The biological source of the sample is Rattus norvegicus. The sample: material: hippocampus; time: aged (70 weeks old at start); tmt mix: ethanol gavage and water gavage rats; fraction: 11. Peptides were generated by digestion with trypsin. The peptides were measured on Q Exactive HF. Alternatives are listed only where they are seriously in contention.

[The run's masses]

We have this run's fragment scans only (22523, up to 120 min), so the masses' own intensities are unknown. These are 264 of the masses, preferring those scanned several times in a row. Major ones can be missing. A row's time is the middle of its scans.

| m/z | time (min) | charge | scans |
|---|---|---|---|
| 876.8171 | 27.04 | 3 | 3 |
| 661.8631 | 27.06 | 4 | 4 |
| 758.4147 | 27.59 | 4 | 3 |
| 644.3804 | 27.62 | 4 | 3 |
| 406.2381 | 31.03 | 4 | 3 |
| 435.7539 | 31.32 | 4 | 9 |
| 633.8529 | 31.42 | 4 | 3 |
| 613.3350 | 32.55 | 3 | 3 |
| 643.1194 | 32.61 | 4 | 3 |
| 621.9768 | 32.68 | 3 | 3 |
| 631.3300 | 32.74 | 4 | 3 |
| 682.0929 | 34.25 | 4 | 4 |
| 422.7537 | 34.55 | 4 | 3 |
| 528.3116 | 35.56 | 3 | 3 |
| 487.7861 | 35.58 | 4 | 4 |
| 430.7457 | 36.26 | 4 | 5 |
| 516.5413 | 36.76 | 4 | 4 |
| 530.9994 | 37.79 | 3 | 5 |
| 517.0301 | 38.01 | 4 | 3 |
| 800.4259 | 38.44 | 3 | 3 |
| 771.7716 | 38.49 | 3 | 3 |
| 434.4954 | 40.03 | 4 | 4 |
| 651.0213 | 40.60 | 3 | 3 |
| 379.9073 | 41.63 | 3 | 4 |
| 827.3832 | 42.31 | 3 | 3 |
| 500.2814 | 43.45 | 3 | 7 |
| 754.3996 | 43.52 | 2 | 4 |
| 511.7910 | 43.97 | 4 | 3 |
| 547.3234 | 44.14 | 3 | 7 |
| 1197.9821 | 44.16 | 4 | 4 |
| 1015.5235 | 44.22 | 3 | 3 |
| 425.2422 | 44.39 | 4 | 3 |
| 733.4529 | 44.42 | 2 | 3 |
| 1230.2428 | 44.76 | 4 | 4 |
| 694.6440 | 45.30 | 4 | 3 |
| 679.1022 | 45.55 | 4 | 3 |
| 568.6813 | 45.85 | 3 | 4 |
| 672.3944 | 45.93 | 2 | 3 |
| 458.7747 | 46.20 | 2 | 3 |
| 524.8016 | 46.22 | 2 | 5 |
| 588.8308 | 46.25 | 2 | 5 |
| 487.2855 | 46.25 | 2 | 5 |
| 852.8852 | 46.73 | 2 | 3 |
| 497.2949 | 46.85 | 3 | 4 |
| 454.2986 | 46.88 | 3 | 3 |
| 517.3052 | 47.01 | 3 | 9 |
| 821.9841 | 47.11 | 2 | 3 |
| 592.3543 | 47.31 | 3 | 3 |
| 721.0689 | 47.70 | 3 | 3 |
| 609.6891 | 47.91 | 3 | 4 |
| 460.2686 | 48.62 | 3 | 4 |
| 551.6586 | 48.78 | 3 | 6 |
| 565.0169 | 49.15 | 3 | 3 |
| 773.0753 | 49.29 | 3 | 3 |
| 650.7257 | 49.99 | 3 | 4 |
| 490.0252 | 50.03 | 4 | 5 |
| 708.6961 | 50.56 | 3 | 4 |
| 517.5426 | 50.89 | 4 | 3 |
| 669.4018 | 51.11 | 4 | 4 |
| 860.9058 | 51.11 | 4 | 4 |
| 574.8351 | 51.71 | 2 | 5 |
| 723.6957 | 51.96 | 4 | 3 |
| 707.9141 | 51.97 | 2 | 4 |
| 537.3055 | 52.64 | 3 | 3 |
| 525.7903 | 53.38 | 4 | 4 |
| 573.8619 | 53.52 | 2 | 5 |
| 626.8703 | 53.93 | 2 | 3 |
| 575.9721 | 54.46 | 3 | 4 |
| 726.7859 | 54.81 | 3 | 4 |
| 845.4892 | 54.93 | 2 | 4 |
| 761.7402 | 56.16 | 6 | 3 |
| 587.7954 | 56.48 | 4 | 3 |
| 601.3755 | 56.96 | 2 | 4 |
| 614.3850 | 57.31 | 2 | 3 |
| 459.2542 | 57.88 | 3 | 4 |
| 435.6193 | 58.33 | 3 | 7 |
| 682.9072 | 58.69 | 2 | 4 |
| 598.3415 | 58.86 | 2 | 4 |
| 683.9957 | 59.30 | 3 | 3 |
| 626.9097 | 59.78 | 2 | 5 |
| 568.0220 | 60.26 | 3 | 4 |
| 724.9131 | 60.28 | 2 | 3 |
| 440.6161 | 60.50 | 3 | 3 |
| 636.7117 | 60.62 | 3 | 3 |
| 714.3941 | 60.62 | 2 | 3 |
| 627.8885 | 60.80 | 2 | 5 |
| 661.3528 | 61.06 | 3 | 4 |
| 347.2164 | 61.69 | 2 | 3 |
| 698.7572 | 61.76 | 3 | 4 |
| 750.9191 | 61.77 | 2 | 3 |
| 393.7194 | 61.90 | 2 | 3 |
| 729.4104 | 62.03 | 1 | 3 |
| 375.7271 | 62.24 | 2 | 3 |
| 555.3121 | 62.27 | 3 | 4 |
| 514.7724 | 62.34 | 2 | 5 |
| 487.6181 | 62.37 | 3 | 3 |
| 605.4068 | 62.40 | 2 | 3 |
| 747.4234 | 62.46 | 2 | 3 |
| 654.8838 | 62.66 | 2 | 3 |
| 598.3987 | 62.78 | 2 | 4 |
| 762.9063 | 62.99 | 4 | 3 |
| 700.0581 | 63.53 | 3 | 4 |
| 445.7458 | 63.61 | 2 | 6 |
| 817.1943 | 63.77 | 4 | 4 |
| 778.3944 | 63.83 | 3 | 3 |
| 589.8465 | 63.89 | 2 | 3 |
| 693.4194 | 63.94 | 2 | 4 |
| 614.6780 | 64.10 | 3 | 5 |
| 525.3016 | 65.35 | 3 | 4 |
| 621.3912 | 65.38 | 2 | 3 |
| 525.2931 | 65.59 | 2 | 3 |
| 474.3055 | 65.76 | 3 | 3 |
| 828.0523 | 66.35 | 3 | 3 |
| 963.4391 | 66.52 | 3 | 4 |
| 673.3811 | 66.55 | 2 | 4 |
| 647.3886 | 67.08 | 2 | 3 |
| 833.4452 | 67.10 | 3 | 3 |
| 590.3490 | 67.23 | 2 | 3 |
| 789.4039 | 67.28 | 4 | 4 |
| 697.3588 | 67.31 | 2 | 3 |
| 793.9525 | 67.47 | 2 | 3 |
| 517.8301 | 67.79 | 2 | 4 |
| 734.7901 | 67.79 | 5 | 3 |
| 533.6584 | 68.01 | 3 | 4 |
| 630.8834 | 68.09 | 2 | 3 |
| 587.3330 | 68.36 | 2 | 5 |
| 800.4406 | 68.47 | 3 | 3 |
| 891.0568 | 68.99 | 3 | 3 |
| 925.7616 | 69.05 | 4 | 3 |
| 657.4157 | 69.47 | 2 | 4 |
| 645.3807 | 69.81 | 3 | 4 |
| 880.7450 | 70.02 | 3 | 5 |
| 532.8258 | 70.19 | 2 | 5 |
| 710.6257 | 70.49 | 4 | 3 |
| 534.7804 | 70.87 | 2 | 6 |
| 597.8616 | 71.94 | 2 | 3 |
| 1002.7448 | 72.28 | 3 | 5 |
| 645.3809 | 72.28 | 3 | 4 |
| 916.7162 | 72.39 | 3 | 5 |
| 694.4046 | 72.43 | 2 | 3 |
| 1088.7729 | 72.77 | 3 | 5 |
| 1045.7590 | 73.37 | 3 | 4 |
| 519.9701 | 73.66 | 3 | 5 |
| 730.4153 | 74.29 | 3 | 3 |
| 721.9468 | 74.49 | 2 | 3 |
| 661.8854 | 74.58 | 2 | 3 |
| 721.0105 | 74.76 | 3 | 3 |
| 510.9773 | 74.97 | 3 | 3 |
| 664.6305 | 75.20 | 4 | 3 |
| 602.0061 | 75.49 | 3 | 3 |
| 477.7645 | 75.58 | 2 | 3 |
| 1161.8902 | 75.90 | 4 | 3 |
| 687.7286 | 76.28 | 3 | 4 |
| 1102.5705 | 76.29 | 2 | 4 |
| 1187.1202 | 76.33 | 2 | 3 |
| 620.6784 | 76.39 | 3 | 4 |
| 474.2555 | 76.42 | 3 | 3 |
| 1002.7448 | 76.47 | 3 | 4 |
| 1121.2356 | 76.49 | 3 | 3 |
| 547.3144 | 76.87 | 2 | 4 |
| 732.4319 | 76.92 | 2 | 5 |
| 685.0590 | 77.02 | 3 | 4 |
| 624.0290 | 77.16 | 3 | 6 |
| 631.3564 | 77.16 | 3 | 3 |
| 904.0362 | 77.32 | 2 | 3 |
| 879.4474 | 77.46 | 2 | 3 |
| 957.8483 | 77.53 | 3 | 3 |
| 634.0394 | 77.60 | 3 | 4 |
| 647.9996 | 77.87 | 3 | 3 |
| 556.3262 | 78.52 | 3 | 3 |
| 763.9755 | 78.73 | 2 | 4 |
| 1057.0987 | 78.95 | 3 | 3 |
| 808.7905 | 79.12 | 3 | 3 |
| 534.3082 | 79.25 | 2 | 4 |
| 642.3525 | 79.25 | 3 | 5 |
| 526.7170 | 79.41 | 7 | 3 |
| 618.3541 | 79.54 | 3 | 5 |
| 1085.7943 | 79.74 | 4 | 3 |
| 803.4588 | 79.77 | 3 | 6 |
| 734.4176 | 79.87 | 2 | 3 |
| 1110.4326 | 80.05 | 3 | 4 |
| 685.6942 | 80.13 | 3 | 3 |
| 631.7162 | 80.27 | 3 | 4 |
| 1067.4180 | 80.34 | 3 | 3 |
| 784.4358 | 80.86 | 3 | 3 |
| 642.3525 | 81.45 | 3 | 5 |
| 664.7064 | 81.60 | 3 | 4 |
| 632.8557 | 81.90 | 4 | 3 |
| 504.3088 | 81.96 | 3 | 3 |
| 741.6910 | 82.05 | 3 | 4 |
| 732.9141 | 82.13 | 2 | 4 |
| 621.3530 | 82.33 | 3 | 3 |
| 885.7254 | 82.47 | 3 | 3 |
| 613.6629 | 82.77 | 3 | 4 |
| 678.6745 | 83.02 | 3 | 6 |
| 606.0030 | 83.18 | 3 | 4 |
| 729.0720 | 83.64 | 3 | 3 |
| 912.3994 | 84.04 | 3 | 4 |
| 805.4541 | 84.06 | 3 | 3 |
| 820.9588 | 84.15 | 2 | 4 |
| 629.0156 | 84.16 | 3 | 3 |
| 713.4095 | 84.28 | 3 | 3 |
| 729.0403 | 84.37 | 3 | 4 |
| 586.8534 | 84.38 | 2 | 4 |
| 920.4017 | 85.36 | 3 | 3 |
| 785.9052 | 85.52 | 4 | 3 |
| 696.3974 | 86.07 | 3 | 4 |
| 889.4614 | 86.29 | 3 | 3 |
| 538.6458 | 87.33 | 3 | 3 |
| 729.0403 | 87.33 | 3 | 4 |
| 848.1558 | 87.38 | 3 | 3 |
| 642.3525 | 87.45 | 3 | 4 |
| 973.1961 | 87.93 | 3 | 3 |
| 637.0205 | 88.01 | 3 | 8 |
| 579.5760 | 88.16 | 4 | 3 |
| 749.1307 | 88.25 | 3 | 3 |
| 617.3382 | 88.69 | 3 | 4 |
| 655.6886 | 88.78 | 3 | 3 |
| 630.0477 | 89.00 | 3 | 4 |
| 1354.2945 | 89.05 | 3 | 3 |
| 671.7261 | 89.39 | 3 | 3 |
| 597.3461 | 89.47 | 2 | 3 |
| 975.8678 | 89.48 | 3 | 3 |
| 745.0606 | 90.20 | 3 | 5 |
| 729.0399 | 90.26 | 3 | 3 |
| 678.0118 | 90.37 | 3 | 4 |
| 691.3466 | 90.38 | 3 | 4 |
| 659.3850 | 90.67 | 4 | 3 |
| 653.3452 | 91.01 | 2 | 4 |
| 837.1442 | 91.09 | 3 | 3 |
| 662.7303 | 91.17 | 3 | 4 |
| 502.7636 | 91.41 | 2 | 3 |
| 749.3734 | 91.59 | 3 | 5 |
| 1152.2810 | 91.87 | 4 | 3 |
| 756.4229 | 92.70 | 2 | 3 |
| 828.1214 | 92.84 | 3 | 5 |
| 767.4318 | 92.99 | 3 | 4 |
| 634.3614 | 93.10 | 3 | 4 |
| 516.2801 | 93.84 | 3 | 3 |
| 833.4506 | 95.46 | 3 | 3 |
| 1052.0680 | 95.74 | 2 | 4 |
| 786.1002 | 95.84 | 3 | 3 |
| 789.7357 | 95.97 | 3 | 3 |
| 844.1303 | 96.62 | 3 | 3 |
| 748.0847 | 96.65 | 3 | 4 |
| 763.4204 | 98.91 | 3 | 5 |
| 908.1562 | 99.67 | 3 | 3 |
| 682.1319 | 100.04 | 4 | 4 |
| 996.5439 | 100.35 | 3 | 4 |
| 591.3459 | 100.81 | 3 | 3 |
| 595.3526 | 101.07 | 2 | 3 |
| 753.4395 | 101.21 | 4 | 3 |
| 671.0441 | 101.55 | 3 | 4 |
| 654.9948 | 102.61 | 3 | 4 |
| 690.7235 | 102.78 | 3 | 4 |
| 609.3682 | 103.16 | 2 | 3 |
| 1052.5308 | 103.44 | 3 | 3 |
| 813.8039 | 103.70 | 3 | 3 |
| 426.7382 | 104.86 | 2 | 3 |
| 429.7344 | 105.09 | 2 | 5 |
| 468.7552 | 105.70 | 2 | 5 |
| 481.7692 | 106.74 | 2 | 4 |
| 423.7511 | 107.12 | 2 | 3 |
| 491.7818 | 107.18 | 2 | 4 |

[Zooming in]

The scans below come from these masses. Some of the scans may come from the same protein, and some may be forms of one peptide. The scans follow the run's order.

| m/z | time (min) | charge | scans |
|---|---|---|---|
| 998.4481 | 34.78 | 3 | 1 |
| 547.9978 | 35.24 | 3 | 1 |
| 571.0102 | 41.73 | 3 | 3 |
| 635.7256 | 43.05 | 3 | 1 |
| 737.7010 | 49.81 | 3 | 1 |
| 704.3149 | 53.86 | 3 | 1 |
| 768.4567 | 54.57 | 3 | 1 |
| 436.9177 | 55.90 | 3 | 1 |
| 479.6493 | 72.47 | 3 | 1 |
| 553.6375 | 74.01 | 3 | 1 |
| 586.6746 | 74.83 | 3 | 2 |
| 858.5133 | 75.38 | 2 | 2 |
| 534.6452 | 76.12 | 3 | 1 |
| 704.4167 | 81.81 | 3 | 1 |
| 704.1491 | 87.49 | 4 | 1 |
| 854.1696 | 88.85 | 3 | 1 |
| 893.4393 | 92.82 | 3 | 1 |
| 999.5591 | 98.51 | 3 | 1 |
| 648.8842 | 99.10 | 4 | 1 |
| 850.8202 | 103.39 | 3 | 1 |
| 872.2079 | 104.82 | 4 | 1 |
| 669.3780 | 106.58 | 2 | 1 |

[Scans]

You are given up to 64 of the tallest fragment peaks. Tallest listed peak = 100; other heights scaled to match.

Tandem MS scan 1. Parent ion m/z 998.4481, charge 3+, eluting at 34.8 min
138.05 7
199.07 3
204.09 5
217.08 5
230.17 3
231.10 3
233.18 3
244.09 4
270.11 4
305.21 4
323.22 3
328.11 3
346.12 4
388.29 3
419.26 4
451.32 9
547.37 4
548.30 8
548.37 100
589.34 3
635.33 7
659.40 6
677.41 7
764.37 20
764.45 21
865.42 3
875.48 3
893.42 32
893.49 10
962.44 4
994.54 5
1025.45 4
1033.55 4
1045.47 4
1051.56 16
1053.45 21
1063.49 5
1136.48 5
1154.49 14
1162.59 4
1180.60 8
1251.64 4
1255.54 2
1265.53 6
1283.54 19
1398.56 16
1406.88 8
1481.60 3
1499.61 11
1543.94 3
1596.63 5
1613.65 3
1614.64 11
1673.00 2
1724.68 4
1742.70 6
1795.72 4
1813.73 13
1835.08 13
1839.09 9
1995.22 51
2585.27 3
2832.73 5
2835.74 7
Proposed peptide: [+304.2071]-NESEEC[+57.0215]TEDTDQAEGTESEPK[+304.2071] (confidence 99%)
Ions assigned:
mz,ion
199.07,internal ES-H2O
217.08,internal ES
231.10,internal TE
244.09,internal DQ
305.21,cleaved tag
328.11,internal ESE-H2O
346.12,internal ESE
419.26,b1
451.32,y1
548.30,b2
548.37,y2
635.33,b3
659.40,y3-H2O
677.41,y3
764.37,b4
764.45,y4
865.42,a5
875.48,y5-H2O
893.42,b5
893.49,y5
962.44,y15-NH3++
994.54,y6
1025.45,a6
1033.55,y7-H2O
1051.56,y7
1053.45,b6
1136.48,b7-H2O
1154.49,b7
1162.59,y8-H2O
1180.60,y8
1251.64,y9
1255.54,a8
1265.53,b8-H2O
1283.54,b8
1398.56,b9
1481.60,b10-H2O
1499.61,b10
1596.63,b11-H2O
1614.64,b11
1724.68,b12-H2O
1742.70,b12
1795.72,b13-H2O
1813.73,b13

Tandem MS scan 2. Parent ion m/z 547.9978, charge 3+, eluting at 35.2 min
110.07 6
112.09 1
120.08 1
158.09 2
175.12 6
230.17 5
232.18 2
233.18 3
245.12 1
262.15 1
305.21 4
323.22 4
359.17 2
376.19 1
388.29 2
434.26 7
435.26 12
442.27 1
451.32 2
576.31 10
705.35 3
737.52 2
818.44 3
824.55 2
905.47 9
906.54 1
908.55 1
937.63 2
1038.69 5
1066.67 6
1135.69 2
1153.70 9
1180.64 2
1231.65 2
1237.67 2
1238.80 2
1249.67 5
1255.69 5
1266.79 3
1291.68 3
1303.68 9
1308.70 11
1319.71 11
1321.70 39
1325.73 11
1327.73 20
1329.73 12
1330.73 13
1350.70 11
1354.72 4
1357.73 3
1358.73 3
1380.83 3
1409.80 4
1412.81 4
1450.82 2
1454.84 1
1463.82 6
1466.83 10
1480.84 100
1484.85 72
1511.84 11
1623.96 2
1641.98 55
Proposed peptide: [+304.2071]-K[+304.2071]SLESINSR (confidence 90%)
Ions assigned:
mz,ion
112.09,R-NH3 immonium
158.09,y1-NH3
175.12,y1
245.12,y2-NH3
262.15,y2
305.21,cleaved tag
359.17,y3-NH3
376.19,y3
576.31,y5
705.35,y6
737.52,b1
818.44,y7
824.55,b2
905.47,y8
937.63,b3
1038.69,a4
1066.67,b4
1135.69,b5-H2O
1153.70,b5
1238.80,a6
1266.79,b6
1380.83,b7
1641.98,parent

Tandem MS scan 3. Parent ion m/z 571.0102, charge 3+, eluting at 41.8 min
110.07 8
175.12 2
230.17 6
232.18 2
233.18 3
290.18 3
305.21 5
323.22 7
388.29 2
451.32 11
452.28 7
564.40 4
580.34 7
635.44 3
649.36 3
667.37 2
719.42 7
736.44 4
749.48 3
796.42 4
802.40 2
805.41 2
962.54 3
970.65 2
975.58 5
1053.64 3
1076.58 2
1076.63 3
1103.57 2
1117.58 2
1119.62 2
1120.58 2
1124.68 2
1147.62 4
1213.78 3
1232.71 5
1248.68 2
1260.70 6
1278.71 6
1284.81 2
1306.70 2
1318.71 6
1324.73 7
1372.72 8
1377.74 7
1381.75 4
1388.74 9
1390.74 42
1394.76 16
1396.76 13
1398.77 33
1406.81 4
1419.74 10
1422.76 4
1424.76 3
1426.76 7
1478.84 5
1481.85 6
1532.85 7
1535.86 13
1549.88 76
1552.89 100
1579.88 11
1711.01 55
Proposed peptide: [+304.2071]-FQRPENALK[+304.2071] (confidence 90%)
Ions assigned:
mz,ion
305.21,cleaved tag
451.32,y1
452.28,b1
564.40,y2
580.34,b2
635.44,y3
719.42,b3-NH3
736.44,b3
749.48,y4
962.54,b5
975.58,y6
1076.58,b6
1119.62,a7
1147.62,b7
1232.71,a8
1260.70,b8
1711.01,parent

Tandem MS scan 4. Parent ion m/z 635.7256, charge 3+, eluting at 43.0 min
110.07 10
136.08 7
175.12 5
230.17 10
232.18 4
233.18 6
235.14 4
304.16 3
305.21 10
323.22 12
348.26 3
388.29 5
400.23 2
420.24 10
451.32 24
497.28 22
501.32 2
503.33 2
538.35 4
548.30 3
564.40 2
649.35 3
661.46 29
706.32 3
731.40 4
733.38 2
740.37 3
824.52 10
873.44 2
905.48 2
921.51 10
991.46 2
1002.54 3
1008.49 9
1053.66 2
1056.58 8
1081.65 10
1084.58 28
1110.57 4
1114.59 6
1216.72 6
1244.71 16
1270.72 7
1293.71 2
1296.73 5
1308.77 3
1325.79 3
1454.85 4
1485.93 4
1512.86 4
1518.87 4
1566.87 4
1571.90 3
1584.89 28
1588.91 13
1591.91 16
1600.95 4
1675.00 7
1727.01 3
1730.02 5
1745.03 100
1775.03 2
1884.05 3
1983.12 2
Proposed peptide: [+304.2071]-DQTK[+304.2071]YPIK[+304.2071] (confidence 99%)
Ions assigned:
mz,ion
136.08,Y immonium
305.21,cleaved tag
420.24,b1
451.32,y1
548.30,b2
564.40,y2
649.35,b3
661.46,y3
824.52,y4
1053.66,a4
1081.65,b4
1216.72,a5
1244.71,b5
1454.85,b7
1485.93,y7

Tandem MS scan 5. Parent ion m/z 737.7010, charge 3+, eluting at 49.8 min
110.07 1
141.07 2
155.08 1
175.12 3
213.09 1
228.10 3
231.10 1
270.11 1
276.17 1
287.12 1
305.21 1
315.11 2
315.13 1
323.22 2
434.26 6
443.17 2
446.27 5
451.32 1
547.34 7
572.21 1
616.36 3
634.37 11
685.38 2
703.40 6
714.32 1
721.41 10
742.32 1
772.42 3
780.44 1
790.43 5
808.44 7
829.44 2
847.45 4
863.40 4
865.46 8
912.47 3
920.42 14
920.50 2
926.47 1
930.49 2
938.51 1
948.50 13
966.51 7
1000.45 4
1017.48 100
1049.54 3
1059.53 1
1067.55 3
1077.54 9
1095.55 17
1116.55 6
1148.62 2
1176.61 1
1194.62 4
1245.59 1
Proposed peptide: [+304.2071]-ELSSSGTEVPGC[+57.0215]QEGLTR (confidence 99%)
Ions assigned:
mz,ion
155.08,internal PG
175.12,y1
213.09,internal TE-H2O
231.10,internal TE
276.17,y2
305.21,cleaved tag
315.11,internal PGC[+57.0215]
315.13,internal QEG
434.26,b1
443.17,internal PGC[+57.0215]Q
446.27,y4
547.34,b2
572.21,internal PGC[+57.0215]QE
616.36,b3-H2O
634.37,b3
703.40,b4-H2O
721.41,b4
780.44,a5
790.43,b5-H2O
808.44,b5
847.45,b6-H2O
863.40,y7
865.46,b6
920.42,y8
938.51,a7
948.50,b7-H2O
966.51,b7
1000.45,y9-NH3
1017.48,y9
1067.55,a8
1077.54,b8-H2O
1095.55,b8
1116.55,y10
1176.61,b9-H2O
1194.62,b9
1245.59,y11

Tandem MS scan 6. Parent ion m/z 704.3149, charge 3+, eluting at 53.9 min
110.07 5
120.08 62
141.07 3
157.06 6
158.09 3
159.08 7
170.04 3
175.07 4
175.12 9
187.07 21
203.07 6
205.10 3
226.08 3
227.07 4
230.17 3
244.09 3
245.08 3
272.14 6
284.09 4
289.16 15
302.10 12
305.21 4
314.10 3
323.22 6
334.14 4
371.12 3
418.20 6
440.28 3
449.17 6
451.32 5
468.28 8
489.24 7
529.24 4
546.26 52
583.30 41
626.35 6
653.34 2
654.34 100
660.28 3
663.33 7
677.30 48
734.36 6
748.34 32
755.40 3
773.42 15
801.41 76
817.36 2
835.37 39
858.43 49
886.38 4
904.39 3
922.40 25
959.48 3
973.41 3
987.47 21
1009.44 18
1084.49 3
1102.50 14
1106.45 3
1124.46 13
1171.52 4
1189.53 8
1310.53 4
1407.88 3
Proposed peptide: [+304.2071]-YDAFGEDSSSAMGAENR (confidence 99%)
Ions assigned:
mz,ion
120.08,F immonium
141.07,internal SA-H2O
157.06,internal SS-H2O
158.09,y1-NH3
159.08,internal SA
175.07,internal SS
175.12,y1
187.07,internal DA
203.07,internal DS
205.10,internal FG
226.08,internal EN-H2O
227.07,internal ED-H2O
244.09,internal EN
245.08,internal ED
272.14,y2-NH3
284.09,internal GED-H2O
289.16,y2
302.10,internal GED
305.21,cleaved tag
334.14,internal DAF
418.20,y3
440.28,a1
449.17,internal FGED
468.28,b1
489.24,y4
529.24,y5-NH3
546.26,y5
583.30,b2
626.35,a3
654.34,b3
660.28,y6-NH3
677.30,y6
748.34,y7
773.42,a4
801.41,b4
817.36,y8-H2O
835.37,y8
858.43,b5
904.39,y9-H2O
922.40,y9
959.48,a6
987.47,b6
1009.44,y10
1084.49,b7-H2O
1102.50,b7
1106.45,y11-H2O
1124.46,y11
1171.52,b8-H2O
1189.53,b8
1310.53,y13

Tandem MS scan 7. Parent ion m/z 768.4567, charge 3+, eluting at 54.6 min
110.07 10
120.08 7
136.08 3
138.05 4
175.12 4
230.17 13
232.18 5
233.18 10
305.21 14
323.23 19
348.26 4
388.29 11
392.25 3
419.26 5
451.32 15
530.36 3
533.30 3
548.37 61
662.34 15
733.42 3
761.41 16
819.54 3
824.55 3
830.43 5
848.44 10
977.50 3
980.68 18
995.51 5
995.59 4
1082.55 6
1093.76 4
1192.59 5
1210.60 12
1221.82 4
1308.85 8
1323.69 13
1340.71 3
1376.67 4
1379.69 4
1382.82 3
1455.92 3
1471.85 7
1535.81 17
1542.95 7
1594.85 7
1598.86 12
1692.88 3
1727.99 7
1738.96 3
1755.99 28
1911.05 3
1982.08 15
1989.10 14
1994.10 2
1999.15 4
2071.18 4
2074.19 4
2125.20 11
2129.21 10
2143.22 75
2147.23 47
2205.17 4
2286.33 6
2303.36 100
Proposed peptide: [+304.2071]-NNEVSFSQIK[+304.2071]PK[+304.2071] (confidence 99%)
Ions assigned:
mz,ion
120.08,F immonium
305.21,cleaved tag
419.26,b1
451.32,y1
530.36,y2-H2O
533.30,b2
548.37,y2
662.34,b3
733.42,a4
761.41,b4
830.43,b5-H2O
848.44,b5
977.50,b6-H2O
980.68,y3
995.51,b6
1082.55,b7
1093.76,y4
1192.59,b8-H2O
1210.60,b8
1221.82,y5
1308.85,y6
1323.69,b9
1455.92,y7
1542.95,y8
1727.99,a10
1738.96,b10-NH3
1755.99,b10
2303.36,parent

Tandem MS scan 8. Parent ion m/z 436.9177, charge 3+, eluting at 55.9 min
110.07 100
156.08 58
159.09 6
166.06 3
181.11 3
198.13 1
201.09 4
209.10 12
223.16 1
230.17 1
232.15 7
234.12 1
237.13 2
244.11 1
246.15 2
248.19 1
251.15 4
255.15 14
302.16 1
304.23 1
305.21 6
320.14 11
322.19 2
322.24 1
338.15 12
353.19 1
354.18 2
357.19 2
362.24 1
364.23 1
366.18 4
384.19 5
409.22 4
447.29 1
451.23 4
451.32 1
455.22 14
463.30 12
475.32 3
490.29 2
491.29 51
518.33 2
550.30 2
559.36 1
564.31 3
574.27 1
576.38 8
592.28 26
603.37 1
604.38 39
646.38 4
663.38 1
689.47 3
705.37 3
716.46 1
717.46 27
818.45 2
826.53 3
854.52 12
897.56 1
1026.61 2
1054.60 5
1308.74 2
Proposed peptide: [+304.2071]-WLLHAEVH (confidence 99%)
Ions assigned:
mz,ion
110.07,H immonium
156.08,y1
159.09,W immonium
181.11,internal HA-CO
201.09,internal AE
209.10,internal HA
223.16,internal LH-CO
237.13,y2-H2O
251.15,internal LH
255.15,y2
305.21,cleaved tag
320.14,internal HAE-H2O
322.19,internal LHA
338.15,internal HAE
353.19,y6++
364.23,internal LLH
366.18,y3-H2O
384.19,y3
451.23,internal LHAE
455.22,y4
463.30,a1
491.29,b1
574.27,y5-H2O
576.38,a2
592.28,y5
604.38,b2
689.47,a3
705.37,y6
717.46,b3
818.45,y7
826.53,a4
854.52,b4
1026.61,a6
1054.60,b6
1308.74,parent

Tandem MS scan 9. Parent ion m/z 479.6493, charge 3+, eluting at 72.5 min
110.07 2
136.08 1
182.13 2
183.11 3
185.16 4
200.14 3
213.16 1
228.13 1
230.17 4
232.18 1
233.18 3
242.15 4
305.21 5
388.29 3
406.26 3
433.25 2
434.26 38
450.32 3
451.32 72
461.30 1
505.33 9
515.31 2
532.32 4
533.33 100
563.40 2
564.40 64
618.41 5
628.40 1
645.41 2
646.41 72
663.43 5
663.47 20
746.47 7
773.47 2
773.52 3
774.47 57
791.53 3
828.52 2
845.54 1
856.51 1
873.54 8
Proposed peptide: [+304.2071]-EVLQVLK[+304.2071] (confidence 99%)
Ions assigned:
mz,ion
185.16,internal VL-CO
200.14,internal QV-CO
213.16,internal VL
228.13,internal QV
242.15,internal LQ
305.21,cleaved tag
406.26,a1
434.26,b1
451.32,y1
505.33,a2
515.31,b2-H2O
533.33,b2
564.40,y2
618.41,a3
628.40,b3-H2O
646.41,b3
663.47,y3
746.47,a4
773.52,y4-H2O
774.47,b4
791.53,y4
845.54,a5
856.51,b5-NH3
873.54,b5

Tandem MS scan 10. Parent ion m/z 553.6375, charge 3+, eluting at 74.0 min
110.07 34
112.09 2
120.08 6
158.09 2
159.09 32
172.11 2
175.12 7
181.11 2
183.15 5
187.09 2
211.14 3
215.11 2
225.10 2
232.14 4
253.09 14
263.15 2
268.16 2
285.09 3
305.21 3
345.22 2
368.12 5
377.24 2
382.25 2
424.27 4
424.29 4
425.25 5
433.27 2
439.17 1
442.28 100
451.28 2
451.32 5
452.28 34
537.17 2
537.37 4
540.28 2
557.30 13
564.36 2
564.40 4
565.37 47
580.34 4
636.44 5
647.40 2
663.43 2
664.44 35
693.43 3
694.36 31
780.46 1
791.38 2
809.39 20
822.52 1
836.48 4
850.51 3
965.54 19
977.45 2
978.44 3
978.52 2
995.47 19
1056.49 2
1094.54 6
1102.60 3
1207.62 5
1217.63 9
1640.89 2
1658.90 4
Proposed peptide: [+304.2071]-FLVWDHDPIGR (confidence 99%)
Ions assigned:
mz,ion
110.07,H immonium
112.09,R-NH3 immonium
120.08,F immonium
158.09,y1-NH3
159.09,W immonium
175.12,y1
183.15,internal PI-CO
211.14,internal PI
215.11,y2-NH3
225.10,internal DH-CO
232.14,y2
253.09,internal DH
268.16,internal PIG
305.21,cleaved tag
345.22,y3
368.12,internal DHD
424.27,y4-H2O
424.29,a1
425.25,y4-NH3
439.17,internal WDH
442.28,y4
452.28,b1
537.37,a2
540.28,y5-NH3
557.30,y5
565.37,b2
636.44,a3
664.44,b3
694.36,y6
791.38,y7-H2O
809.39,y7
822.52,a4
850.51,b4
965.54,b5
977.45,y8-H2O
978.44,y8-NH3
995.47,y8
1094.54,y9
1102.60,b6
1207.62,y10
1217.63,b7
1658.90,parent

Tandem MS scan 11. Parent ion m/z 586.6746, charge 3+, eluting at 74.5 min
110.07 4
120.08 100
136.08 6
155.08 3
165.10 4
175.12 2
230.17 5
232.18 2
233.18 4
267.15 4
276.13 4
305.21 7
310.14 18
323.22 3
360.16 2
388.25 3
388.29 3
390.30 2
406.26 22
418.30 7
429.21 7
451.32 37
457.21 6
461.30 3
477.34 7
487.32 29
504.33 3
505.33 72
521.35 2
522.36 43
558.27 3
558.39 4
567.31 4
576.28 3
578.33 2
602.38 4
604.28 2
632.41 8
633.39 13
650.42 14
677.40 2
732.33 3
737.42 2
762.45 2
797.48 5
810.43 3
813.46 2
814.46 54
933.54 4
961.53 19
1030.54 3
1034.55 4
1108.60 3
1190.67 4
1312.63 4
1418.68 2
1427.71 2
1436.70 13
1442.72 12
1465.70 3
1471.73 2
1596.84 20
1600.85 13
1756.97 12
Proposed peptide: [+304.2071]-TVPPDFFQAK[+304.2071] (confidence 99%)
Ions assigned:
mz,ion
120.08,F immonium
276.13,internal FQ
305.21,cleaved tag
310.14,internal PPD
360.16,internal PDF
406.26,b1
451.32,y1
457.21,internal PPDF
477.34,a2
487.32,b2-H2O
505.33,b2
522.36,y2
602.38,b3
604.28,internal PPDFF
632.41,y3-H2O
633.39,y3-NH3
650.42,y3
732.33,internal PPDFFQ
797.48,y4
814.46,b5
933.54,a6
961.53,b6
1108.60,b7

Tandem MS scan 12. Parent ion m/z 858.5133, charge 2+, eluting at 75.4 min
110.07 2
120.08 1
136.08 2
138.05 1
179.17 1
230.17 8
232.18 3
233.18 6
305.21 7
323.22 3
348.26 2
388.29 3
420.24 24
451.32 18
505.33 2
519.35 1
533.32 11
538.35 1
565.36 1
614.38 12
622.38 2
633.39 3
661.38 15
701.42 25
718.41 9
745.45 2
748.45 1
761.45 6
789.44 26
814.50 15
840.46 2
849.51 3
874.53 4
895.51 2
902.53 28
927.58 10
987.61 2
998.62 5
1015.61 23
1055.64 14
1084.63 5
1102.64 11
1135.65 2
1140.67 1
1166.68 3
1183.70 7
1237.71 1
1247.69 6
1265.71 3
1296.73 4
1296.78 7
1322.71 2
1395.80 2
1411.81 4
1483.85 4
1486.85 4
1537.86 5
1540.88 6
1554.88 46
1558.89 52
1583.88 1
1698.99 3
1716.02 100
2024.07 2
Proposed peptide: [+304.2071]-DIQGALLSYK[+304.2071] (confidence 99%)
Ions assigned:
mz,ion
136.08,Y immonium
305.21,cleaved tag
420.24,b1
451.32,y1
505.33,a2
533.32,b2
614.38,y2
633.39,a3
661.38,b3
701.42,y3
718.41,b4
761.45,a5
789.44,b5
814.50,y4
849.51,parent-H2O++
874.53,a6
902.53,b6
927.58,y5
987.61,a7
998.62,y6
1015.61,b7
1055.64,y7
1084.63,b8-H2O
1102.64,b8
1166.68,y8-NH3
1183.70,y8
1237.71,a9
1247.69,b9-H2O
1265.71,b9
1296.78,y9
1716.02,parent

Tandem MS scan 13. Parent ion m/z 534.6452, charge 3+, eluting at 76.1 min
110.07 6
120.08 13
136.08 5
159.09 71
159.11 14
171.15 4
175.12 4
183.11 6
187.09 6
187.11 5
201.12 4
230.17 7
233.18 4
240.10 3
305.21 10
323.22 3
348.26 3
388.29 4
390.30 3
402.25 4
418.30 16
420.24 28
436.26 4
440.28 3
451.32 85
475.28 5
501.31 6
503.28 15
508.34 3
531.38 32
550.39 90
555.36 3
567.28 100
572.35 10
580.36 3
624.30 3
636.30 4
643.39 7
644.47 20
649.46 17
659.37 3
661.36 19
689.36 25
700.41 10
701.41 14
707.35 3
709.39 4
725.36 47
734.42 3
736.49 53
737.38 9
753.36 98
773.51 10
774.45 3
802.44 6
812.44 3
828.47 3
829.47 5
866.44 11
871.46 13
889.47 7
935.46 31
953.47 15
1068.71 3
Proposed peptide: [+304.2071]-DM[+15.9949]WLSVVK[+304.2071] (confidence 99%)
Ions assigned:
mz,ion
159.09,W immonium
159.11,internal SV-CO
183.11,internal LS-H2O
187.11,internal SV
201.12,internal LS
305.21,cleaved tag
420.24,b1
451.32,y1
503.28,b2-CH4SO
550.39,y2
567.28,b2
649.46,y3
689.36,b3-CH4SO
725.36,a3
736.49,y4
753.36,b3
802.44,b4-CH4SO
866.44,b4
889.47,b5-CH4SO
935.46,b5-H2O
953.47,b5

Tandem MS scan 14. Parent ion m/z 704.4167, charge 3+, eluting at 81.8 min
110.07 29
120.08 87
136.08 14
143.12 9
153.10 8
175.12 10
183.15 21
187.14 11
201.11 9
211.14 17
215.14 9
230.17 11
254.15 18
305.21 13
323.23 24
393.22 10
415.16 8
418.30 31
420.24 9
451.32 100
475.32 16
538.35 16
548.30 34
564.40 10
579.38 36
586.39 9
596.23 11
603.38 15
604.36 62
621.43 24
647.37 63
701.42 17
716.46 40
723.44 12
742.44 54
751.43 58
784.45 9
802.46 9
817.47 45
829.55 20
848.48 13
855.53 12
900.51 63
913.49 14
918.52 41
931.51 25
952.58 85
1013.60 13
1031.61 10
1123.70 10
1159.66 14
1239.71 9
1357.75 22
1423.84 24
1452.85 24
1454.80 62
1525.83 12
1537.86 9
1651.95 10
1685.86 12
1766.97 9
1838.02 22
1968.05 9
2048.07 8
Proposed peptide: [+304.2071]-DGAVGLTLQPLYQK[+304.2071] (confidence 99%)
Ions assigned:
mz,ion
136.08,Y immonium
305.21,cleaved tag
420.24,b1
451.32,y1
548.30,b3
579.38,y2
647.37,b4
742.44,y3
817.47,b6
855.53,y4
900.51,b7-H2O
918.52,b7
952.58,y5
1013.60,b8-H2O
1031.61,b8
1159.66,b9

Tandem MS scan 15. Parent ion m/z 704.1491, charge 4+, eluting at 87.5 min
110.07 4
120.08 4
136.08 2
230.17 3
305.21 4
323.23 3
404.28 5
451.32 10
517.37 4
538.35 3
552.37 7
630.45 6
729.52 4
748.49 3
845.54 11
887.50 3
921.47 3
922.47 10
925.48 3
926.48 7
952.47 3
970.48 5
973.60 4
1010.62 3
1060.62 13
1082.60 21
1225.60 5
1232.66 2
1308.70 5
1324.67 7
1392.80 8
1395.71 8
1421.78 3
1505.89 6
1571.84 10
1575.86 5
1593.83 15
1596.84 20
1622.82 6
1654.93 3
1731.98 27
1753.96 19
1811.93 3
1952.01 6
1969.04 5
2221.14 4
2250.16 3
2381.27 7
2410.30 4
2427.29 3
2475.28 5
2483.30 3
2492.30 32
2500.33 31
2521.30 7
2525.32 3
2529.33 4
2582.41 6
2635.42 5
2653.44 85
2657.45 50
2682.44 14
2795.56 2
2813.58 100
Proposed peptide: [+304.2071]-VLIVSEDPELPYMRPPLSK[+304.2071] with a sodium ion in place of a proton (+21.982 Da); the site is not settled (confidence 90%)
Ions assigned:
mz,ion
136.08,Y immonium
305.21,cleaved tag
404.28,b1
451.32,y1
517.37,b2
538.35,y2
630.45,b3
729.52,b4
748.49,y4
845.54,y5
926.48,y13-NH3++
1082.60,b7
1308.70,b9
1392.80,y9
1421.78,b10
1505.89,y10
1731.98,y12
1952.01,b14-NH3
1969.04,b14
2410.30,y18
2813.58,parent

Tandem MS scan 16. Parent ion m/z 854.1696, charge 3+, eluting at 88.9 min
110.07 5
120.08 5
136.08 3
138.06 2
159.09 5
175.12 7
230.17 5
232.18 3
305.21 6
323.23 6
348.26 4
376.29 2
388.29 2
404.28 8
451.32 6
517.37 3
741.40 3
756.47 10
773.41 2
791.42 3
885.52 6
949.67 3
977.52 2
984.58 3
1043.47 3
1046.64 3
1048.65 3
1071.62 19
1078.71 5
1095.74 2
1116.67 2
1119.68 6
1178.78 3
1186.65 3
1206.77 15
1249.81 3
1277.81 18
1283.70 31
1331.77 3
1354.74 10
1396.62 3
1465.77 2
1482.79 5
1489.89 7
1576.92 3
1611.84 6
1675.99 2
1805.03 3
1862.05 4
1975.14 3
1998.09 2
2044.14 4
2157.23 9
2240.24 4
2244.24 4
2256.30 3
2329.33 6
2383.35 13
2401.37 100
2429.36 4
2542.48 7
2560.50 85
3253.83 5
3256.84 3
Proposed peptide: [+304.2071]-VLK[+304.2071]EQAPDSVEGLLNALR (confidence 99%)
Ions assigned:
mz,ion
175.12,y1
305.21,cleaved tag
376.29,a1
404.28,b1
517.37,b2
756.47,y7
885.52,y8
949.67,b3
984.58,y9
1071.62,y10
1078.71,b4
1178.78,a5
1186.65,y11
1206.77,b5
1249.81,a6
1277.81,b6
1283.70,y12
1354.74,y13
1465.77,y14-NH3
1482.79,y14
1489.89,b8
1576.92,b9
1611.84,y15
1675.99,b10
1805.03,b11
1862.05,b12
1975.14,b13
2044.14,y16
2157.23,y17
2256.30,b16-NH3
2560.50,parent

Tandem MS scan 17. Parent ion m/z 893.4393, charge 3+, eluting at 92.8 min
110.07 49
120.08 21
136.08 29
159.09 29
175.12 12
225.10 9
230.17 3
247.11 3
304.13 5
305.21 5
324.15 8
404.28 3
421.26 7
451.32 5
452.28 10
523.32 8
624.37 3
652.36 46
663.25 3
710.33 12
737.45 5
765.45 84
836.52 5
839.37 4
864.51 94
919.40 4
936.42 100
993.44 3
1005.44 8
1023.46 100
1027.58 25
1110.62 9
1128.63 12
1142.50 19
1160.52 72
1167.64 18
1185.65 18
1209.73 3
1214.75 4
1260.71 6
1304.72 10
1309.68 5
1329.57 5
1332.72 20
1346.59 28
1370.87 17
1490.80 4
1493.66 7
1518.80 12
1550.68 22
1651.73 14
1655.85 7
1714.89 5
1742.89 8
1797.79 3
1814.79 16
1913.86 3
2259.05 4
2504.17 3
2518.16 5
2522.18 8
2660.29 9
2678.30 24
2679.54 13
Proposed peptide: [+304.2071]-FAELVYTGFWHSPEC[+57.0215]EFVR (confidence 99%)
Ions assigned:
mz,ion
110.07,H immonium
120.08,F immonium
136.08,Y immonium
159.09,W immonium
175.12,y1
225.10,internal HS
305.21,cleaved tag
324.15,internal WH
421.26,y3
452.28,b1
523.32,b2
624.37,a3
652.36,b3
663.25,internal PEC[+57.0215]EF
710.33,y5
737.45,a4
765.45,b4
836.52,a5
839.37,y6
864.51,b5
919.40,y7-NH3
936.42,y7
1005.44,y8-H2O
1023.46,y8
1027.58,b6
1110.62,b7-H2O
1128.63,b7
1142.50,y9-H2O
1160.52,y9
1167.64,b8-H2O
1185.65,b8
1304.72,a9
1329.57,y10-NH3
1332.72,b9
1346.59,y10
1490.80,a10
1493.66,y11
1518.80,b10
1550.68,y12
1651.73,y13
1655.85,b11
1714.89,a12
1742.89,b12
1814.79,y14
1913.86,y15
2678.30,parent

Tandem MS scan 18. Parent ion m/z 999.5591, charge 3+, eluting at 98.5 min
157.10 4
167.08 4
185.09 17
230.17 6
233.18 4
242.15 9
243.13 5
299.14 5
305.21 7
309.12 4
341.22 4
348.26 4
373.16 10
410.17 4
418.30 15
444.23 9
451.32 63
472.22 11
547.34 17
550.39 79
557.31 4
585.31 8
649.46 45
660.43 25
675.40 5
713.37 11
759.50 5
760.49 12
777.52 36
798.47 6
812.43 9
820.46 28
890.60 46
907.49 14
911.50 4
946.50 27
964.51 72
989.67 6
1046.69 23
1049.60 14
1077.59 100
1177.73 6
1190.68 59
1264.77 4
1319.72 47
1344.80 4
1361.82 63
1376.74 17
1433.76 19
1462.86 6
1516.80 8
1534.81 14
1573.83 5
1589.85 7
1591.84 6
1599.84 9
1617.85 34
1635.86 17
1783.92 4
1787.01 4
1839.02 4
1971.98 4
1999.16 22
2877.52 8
Proposed peptide: [+304.2071]-IELC[+57.0215]SGLLEGGTTPSMGVLQVVK[+304.2071] (confidence 99%)
Ions assigned:
mz,ion
157.10,internal GV
167.08,internal PS-H2O
185.09,internal PS
242.15,internal LQ
243.13,internal EL
305.21,cleaved tag
341.22,internal VLQ
373.16,internal PSMG
418.30,b1
451.32,y1
472.22,internal PSMGV
547.34,b2
550.39,y2
585.31,internal PSMGVL
649.46,y3
660.43,b3
759.50,y4-H2O
760.49,y4-NH3
777.52,y4
820.46,b4
890.60,y5
907.49,b5
946.50,b6-H2O
964.51,b6
989.67,y6
1046.69,y7
1049.60,a7
1077.59,b7
1177.73,y8
1190.68,b8
1264.77,y9
1319.72,b9
1344.80,y10-NH3
1361.82,y10
1376.74,b10
1433.76,b11
1462.86,y11
1516.80,b12-H2O
1534.81,b12
1617.85,b13-H2O
1635.86,b13

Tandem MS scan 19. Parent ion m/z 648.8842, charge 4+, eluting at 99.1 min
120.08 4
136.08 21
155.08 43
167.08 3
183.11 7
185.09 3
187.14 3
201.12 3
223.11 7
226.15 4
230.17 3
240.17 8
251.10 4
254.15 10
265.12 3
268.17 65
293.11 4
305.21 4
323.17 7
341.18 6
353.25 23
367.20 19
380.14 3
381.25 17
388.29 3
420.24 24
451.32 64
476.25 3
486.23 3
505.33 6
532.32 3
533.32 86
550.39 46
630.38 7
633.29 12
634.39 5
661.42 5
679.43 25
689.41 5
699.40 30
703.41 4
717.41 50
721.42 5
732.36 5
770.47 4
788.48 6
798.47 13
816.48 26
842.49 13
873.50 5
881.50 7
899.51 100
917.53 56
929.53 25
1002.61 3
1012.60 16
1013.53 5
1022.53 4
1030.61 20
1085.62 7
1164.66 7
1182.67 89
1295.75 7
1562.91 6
Proposed peptide: [+304.2071]-DIPSVTIPGLIPGVSYEVK[+304.2071] (confidence 99%)
Ions assigned:
mz,ion
136.08,Y immonium
155.08,internal PG
167.08,internal PS-H2O
183.11,internal VT-H2O
185.09,internal PS
201.12,internal VT
223.11,internal SY-CO
251.10,internal SY
254.15,internal PGV
265.12,internal YE-CO
268.17,internal IPG
293.11,internal YE
305.21,cleaved tag
341.18,internal PGVS
380.14,internal SYE
381.25,internal IPGL
420.24,b1
451.32,y1
505.33,a2
533.32,b2
550.39,y2
630.38,b3
633.29,internal PGVSYE
661.42,y3-H2O
679.43,y3
689.41,a4
699.40,b4-H2O
717.41,b4
788.48,a5
798.47,b5-H2O
816.48,b5
842.49,y4
899.51,b6-H2O
917.53,b6
929.53,y5
1002.61,a7
1012.60,b7-H2O
1030.61,b7
1085.62,y7
1164.66,y8-H2O
1182.67,y8
1295.75,y9
1562.91,y12

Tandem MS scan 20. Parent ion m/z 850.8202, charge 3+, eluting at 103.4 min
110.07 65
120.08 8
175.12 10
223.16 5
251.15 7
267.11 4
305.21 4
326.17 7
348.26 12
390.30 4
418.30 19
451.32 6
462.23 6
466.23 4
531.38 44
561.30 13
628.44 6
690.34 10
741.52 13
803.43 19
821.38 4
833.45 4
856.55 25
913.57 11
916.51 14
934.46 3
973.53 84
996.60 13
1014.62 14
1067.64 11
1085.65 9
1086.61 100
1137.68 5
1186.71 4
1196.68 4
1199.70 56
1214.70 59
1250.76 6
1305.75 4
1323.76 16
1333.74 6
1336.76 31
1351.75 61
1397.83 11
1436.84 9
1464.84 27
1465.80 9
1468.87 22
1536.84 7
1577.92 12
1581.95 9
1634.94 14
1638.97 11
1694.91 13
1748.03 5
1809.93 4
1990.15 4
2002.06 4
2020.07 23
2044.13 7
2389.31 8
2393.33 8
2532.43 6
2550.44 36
Proposed peptide: [+304.2071]-ILPLDGTAEHLLGLLEVGTER (confidence 99%)
Ions assigned:
mz,ion
110.07,H immonium
175.12,y1
223.16,internal HL-CO
251.15,internal HL
267.11,internal EH
305.21,cleaved tag
326.17,internal PLD
390.30,a1
418.30,b1
462.23,y4
531.38,b2
561.30,y5
628.44,b3
690.34,y6
741.52,b4
803.43,y7
856.55,b5
913.57,b6
916.51,y8
973.53,y9
996.60,b7-H2O
1014.62,b7
1067.64,b8-H2O
1085.65,b8
1086.61,y10
1186.71,a9
1196.68,b9-H2O
1199.70,y11
1214.70,b9
1323.76,a10
1333.74,b10-H2O
1336.76,y12
1351.75,b10
1436.84,a11
1464.84,b11
1465.80,y13
1536.84,y14
1577.92,b12
1634.94,b13
1694.91,y16
1748.03,b14
1809.93,y17
1990.15,b16
2002.06,y19-H2O
2020.07,y19
2550.44,parent

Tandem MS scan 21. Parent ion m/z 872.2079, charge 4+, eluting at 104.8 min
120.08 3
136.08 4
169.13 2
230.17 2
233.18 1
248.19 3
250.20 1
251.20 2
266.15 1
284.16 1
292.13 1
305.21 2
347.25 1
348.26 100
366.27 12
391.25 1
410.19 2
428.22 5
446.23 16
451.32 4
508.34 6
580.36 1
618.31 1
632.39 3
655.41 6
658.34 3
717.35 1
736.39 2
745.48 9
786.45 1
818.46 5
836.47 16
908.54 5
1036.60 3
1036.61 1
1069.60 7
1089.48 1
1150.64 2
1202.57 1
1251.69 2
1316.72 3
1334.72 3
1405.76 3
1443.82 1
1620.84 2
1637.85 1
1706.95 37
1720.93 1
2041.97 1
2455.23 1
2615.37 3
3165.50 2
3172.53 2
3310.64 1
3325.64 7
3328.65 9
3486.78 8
Proposed peptide: [+304.2071]-VDLIYQNTTAMTIYENLEPVSMFGK[+304.2071] (confidence 90%)
Ions assigned:
mz,ion
120.08,F immonium
136.08,Y immonium
305.21,cleaved tag
451.32,y1
508.34,y2
632.39,b3
655.41,y3
745.48,b4
786.45,y4
908.54,b5
1036.60,b6
1069.60,y7
1150.64,b7
1251.69,b8
1334.72,b9-H2O
1405.76,b10-H2O
1637.85,b12-H2O

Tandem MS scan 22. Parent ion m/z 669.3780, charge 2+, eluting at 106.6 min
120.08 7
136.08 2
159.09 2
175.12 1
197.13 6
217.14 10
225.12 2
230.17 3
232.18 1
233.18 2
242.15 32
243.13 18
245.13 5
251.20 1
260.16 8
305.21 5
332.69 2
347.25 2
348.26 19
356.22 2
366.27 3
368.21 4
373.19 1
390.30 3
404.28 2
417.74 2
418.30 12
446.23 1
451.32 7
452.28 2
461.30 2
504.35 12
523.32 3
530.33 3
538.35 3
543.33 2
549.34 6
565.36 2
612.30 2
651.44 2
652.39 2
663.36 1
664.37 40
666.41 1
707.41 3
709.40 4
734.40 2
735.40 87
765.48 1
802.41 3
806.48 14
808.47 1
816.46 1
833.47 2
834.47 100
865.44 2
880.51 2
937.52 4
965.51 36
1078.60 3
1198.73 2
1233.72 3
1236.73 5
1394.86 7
Proposed peptide: [+304.2071]-LMDAVMLQL (confidence 99%)
Ions assigned:
mz,ion
217.14,internal ML-CO
242.15,y2-H2O
243.13,y2-NH3
245.13,internal ML
260.16,y2
305.21,cleaved tag
356.22,y3-NH3
373.19,internal MLQ
390.30,a1
418.30,b1
549.34,b2
664.37,b3
707.41,a4
735.40,b4
806.48,a5
816.46,b5-H2O
834.47,b5
937.52,a6
965.51,b6
1078.60,b7

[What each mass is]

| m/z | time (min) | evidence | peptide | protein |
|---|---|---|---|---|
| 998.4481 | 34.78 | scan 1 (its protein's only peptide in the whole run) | [+304.2071]-NESEEC[+57.0215]TEDTDQAEGTESEPK[+304.2071] | Zbtb20 (rests on one peptide) |
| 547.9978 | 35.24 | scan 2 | [+304.2071]-K[+304.2071]SLESINSR | Rpl30 |
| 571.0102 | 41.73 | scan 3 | [+304.2071]-FQRPENALK[+304.2071] | Eif3a |
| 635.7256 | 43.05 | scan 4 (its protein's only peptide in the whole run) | [+304.2071]-DQTK[+304.2071]YPIK[+304.2071] | Magee1 (rests on one peptide) |
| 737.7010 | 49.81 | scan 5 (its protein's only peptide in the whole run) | [+304.2071]-ELSSSGTEVPGC[+57.0215]QEGLTR | Rnf40 (rests on one peptide) |
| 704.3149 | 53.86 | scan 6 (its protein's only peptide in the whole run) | [+304.2071]-YDAFGEDSSSAMGAENR | Nop58 (rests on one peptide) |
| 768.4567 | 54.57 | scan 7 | [+304.2071]-NNEVSFSQIK[+304.2071]PK[+304.2071] | Ptprj |
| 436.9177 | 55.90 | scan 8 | [+304.2071]-WLLHAEVH | Rogdi |
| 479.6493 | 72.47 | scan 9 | [+304.2071]-EVLQVLK[+304.2071] | Maip1 |
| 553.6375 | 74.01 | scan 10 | [+304.2071]-FLVWDHDPIGR | Plch2 |
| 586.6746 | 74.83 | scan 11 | [+304.2071]-TVPPDFFQAK[+304.2071] | Grm2 |
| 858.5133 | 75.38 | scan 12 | [+304.2071]-DIQGALLSYK[+304.2071] | Exoc8 |
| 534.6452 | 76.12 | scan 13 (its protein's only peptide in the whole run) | [+304.2071]-DM[+15.9949]WLSVVK[+304.2071] | Abhd6 (rests on one peptide) |
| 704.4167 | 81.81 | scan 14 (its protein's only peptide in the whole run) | [+304.2071]-DGAVGLTLQPLYQK[+304.2071] | Dnase2 (rests on one peptide) |
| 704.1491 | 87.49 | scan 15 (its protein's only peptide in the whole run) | [+304.2071]-VLIVSEDPELPYMRPPLSK[+304.2071] and a sodium ion in place of a proton (+21.982 Da), position not fixed by the fragments | Aifm1 (rests on one peptide) |
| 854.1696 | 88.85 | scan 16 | [+304.2071]-VLK[+304.2071]EQAPDSVEGLLNALR | Cyria |
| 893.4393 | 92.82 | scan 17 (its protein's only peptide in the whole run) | [+304.2071]-FAELVYTGFWHSPEC[+57.0215]EFVR | Ass1 (rests on one peptide) |
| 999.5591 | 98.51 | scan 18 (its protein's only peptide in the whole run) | [+304.2071]-IELC[+57.0215]SGLLEGGTTPSMGVLQVVK[+304.2071] | Cutc (rests on one peptide) |
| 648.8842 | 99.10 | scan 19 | [+304.2071]-DIPSVTIPGLIPGVSYEVK[+304.2071] | Ptprj |
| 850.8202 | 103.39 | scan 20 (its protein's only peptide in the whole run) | [+304.2071]-ILPLDGTAEHLLGLLEVGTER | Kndc1 (rests on one peptide) |
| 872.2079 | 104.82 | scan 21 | [+304.2071]-VDLIYQNTTAMTIYENLEPVSMFGK[+304.2071] | Ptprj |
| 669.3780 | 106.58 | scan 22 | [+304.2071]-LMDAVMLQL | Rogdi |

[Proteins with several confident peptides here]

- Scans 7, 19 and 21: 3 peptides of protein-tyrosine-phosphatase (Ptprj, A0A0G2JXZ9). These scans cover residues 693-711, 1021-1032 and 1323-1347 of its 1353 residues.
- Scans 8 and 22: 2 peptides of Protein rogdi homolog (Rogdi, Q4V7D2). These scans cover residues 21-28 and 145-153 of its 287 residues.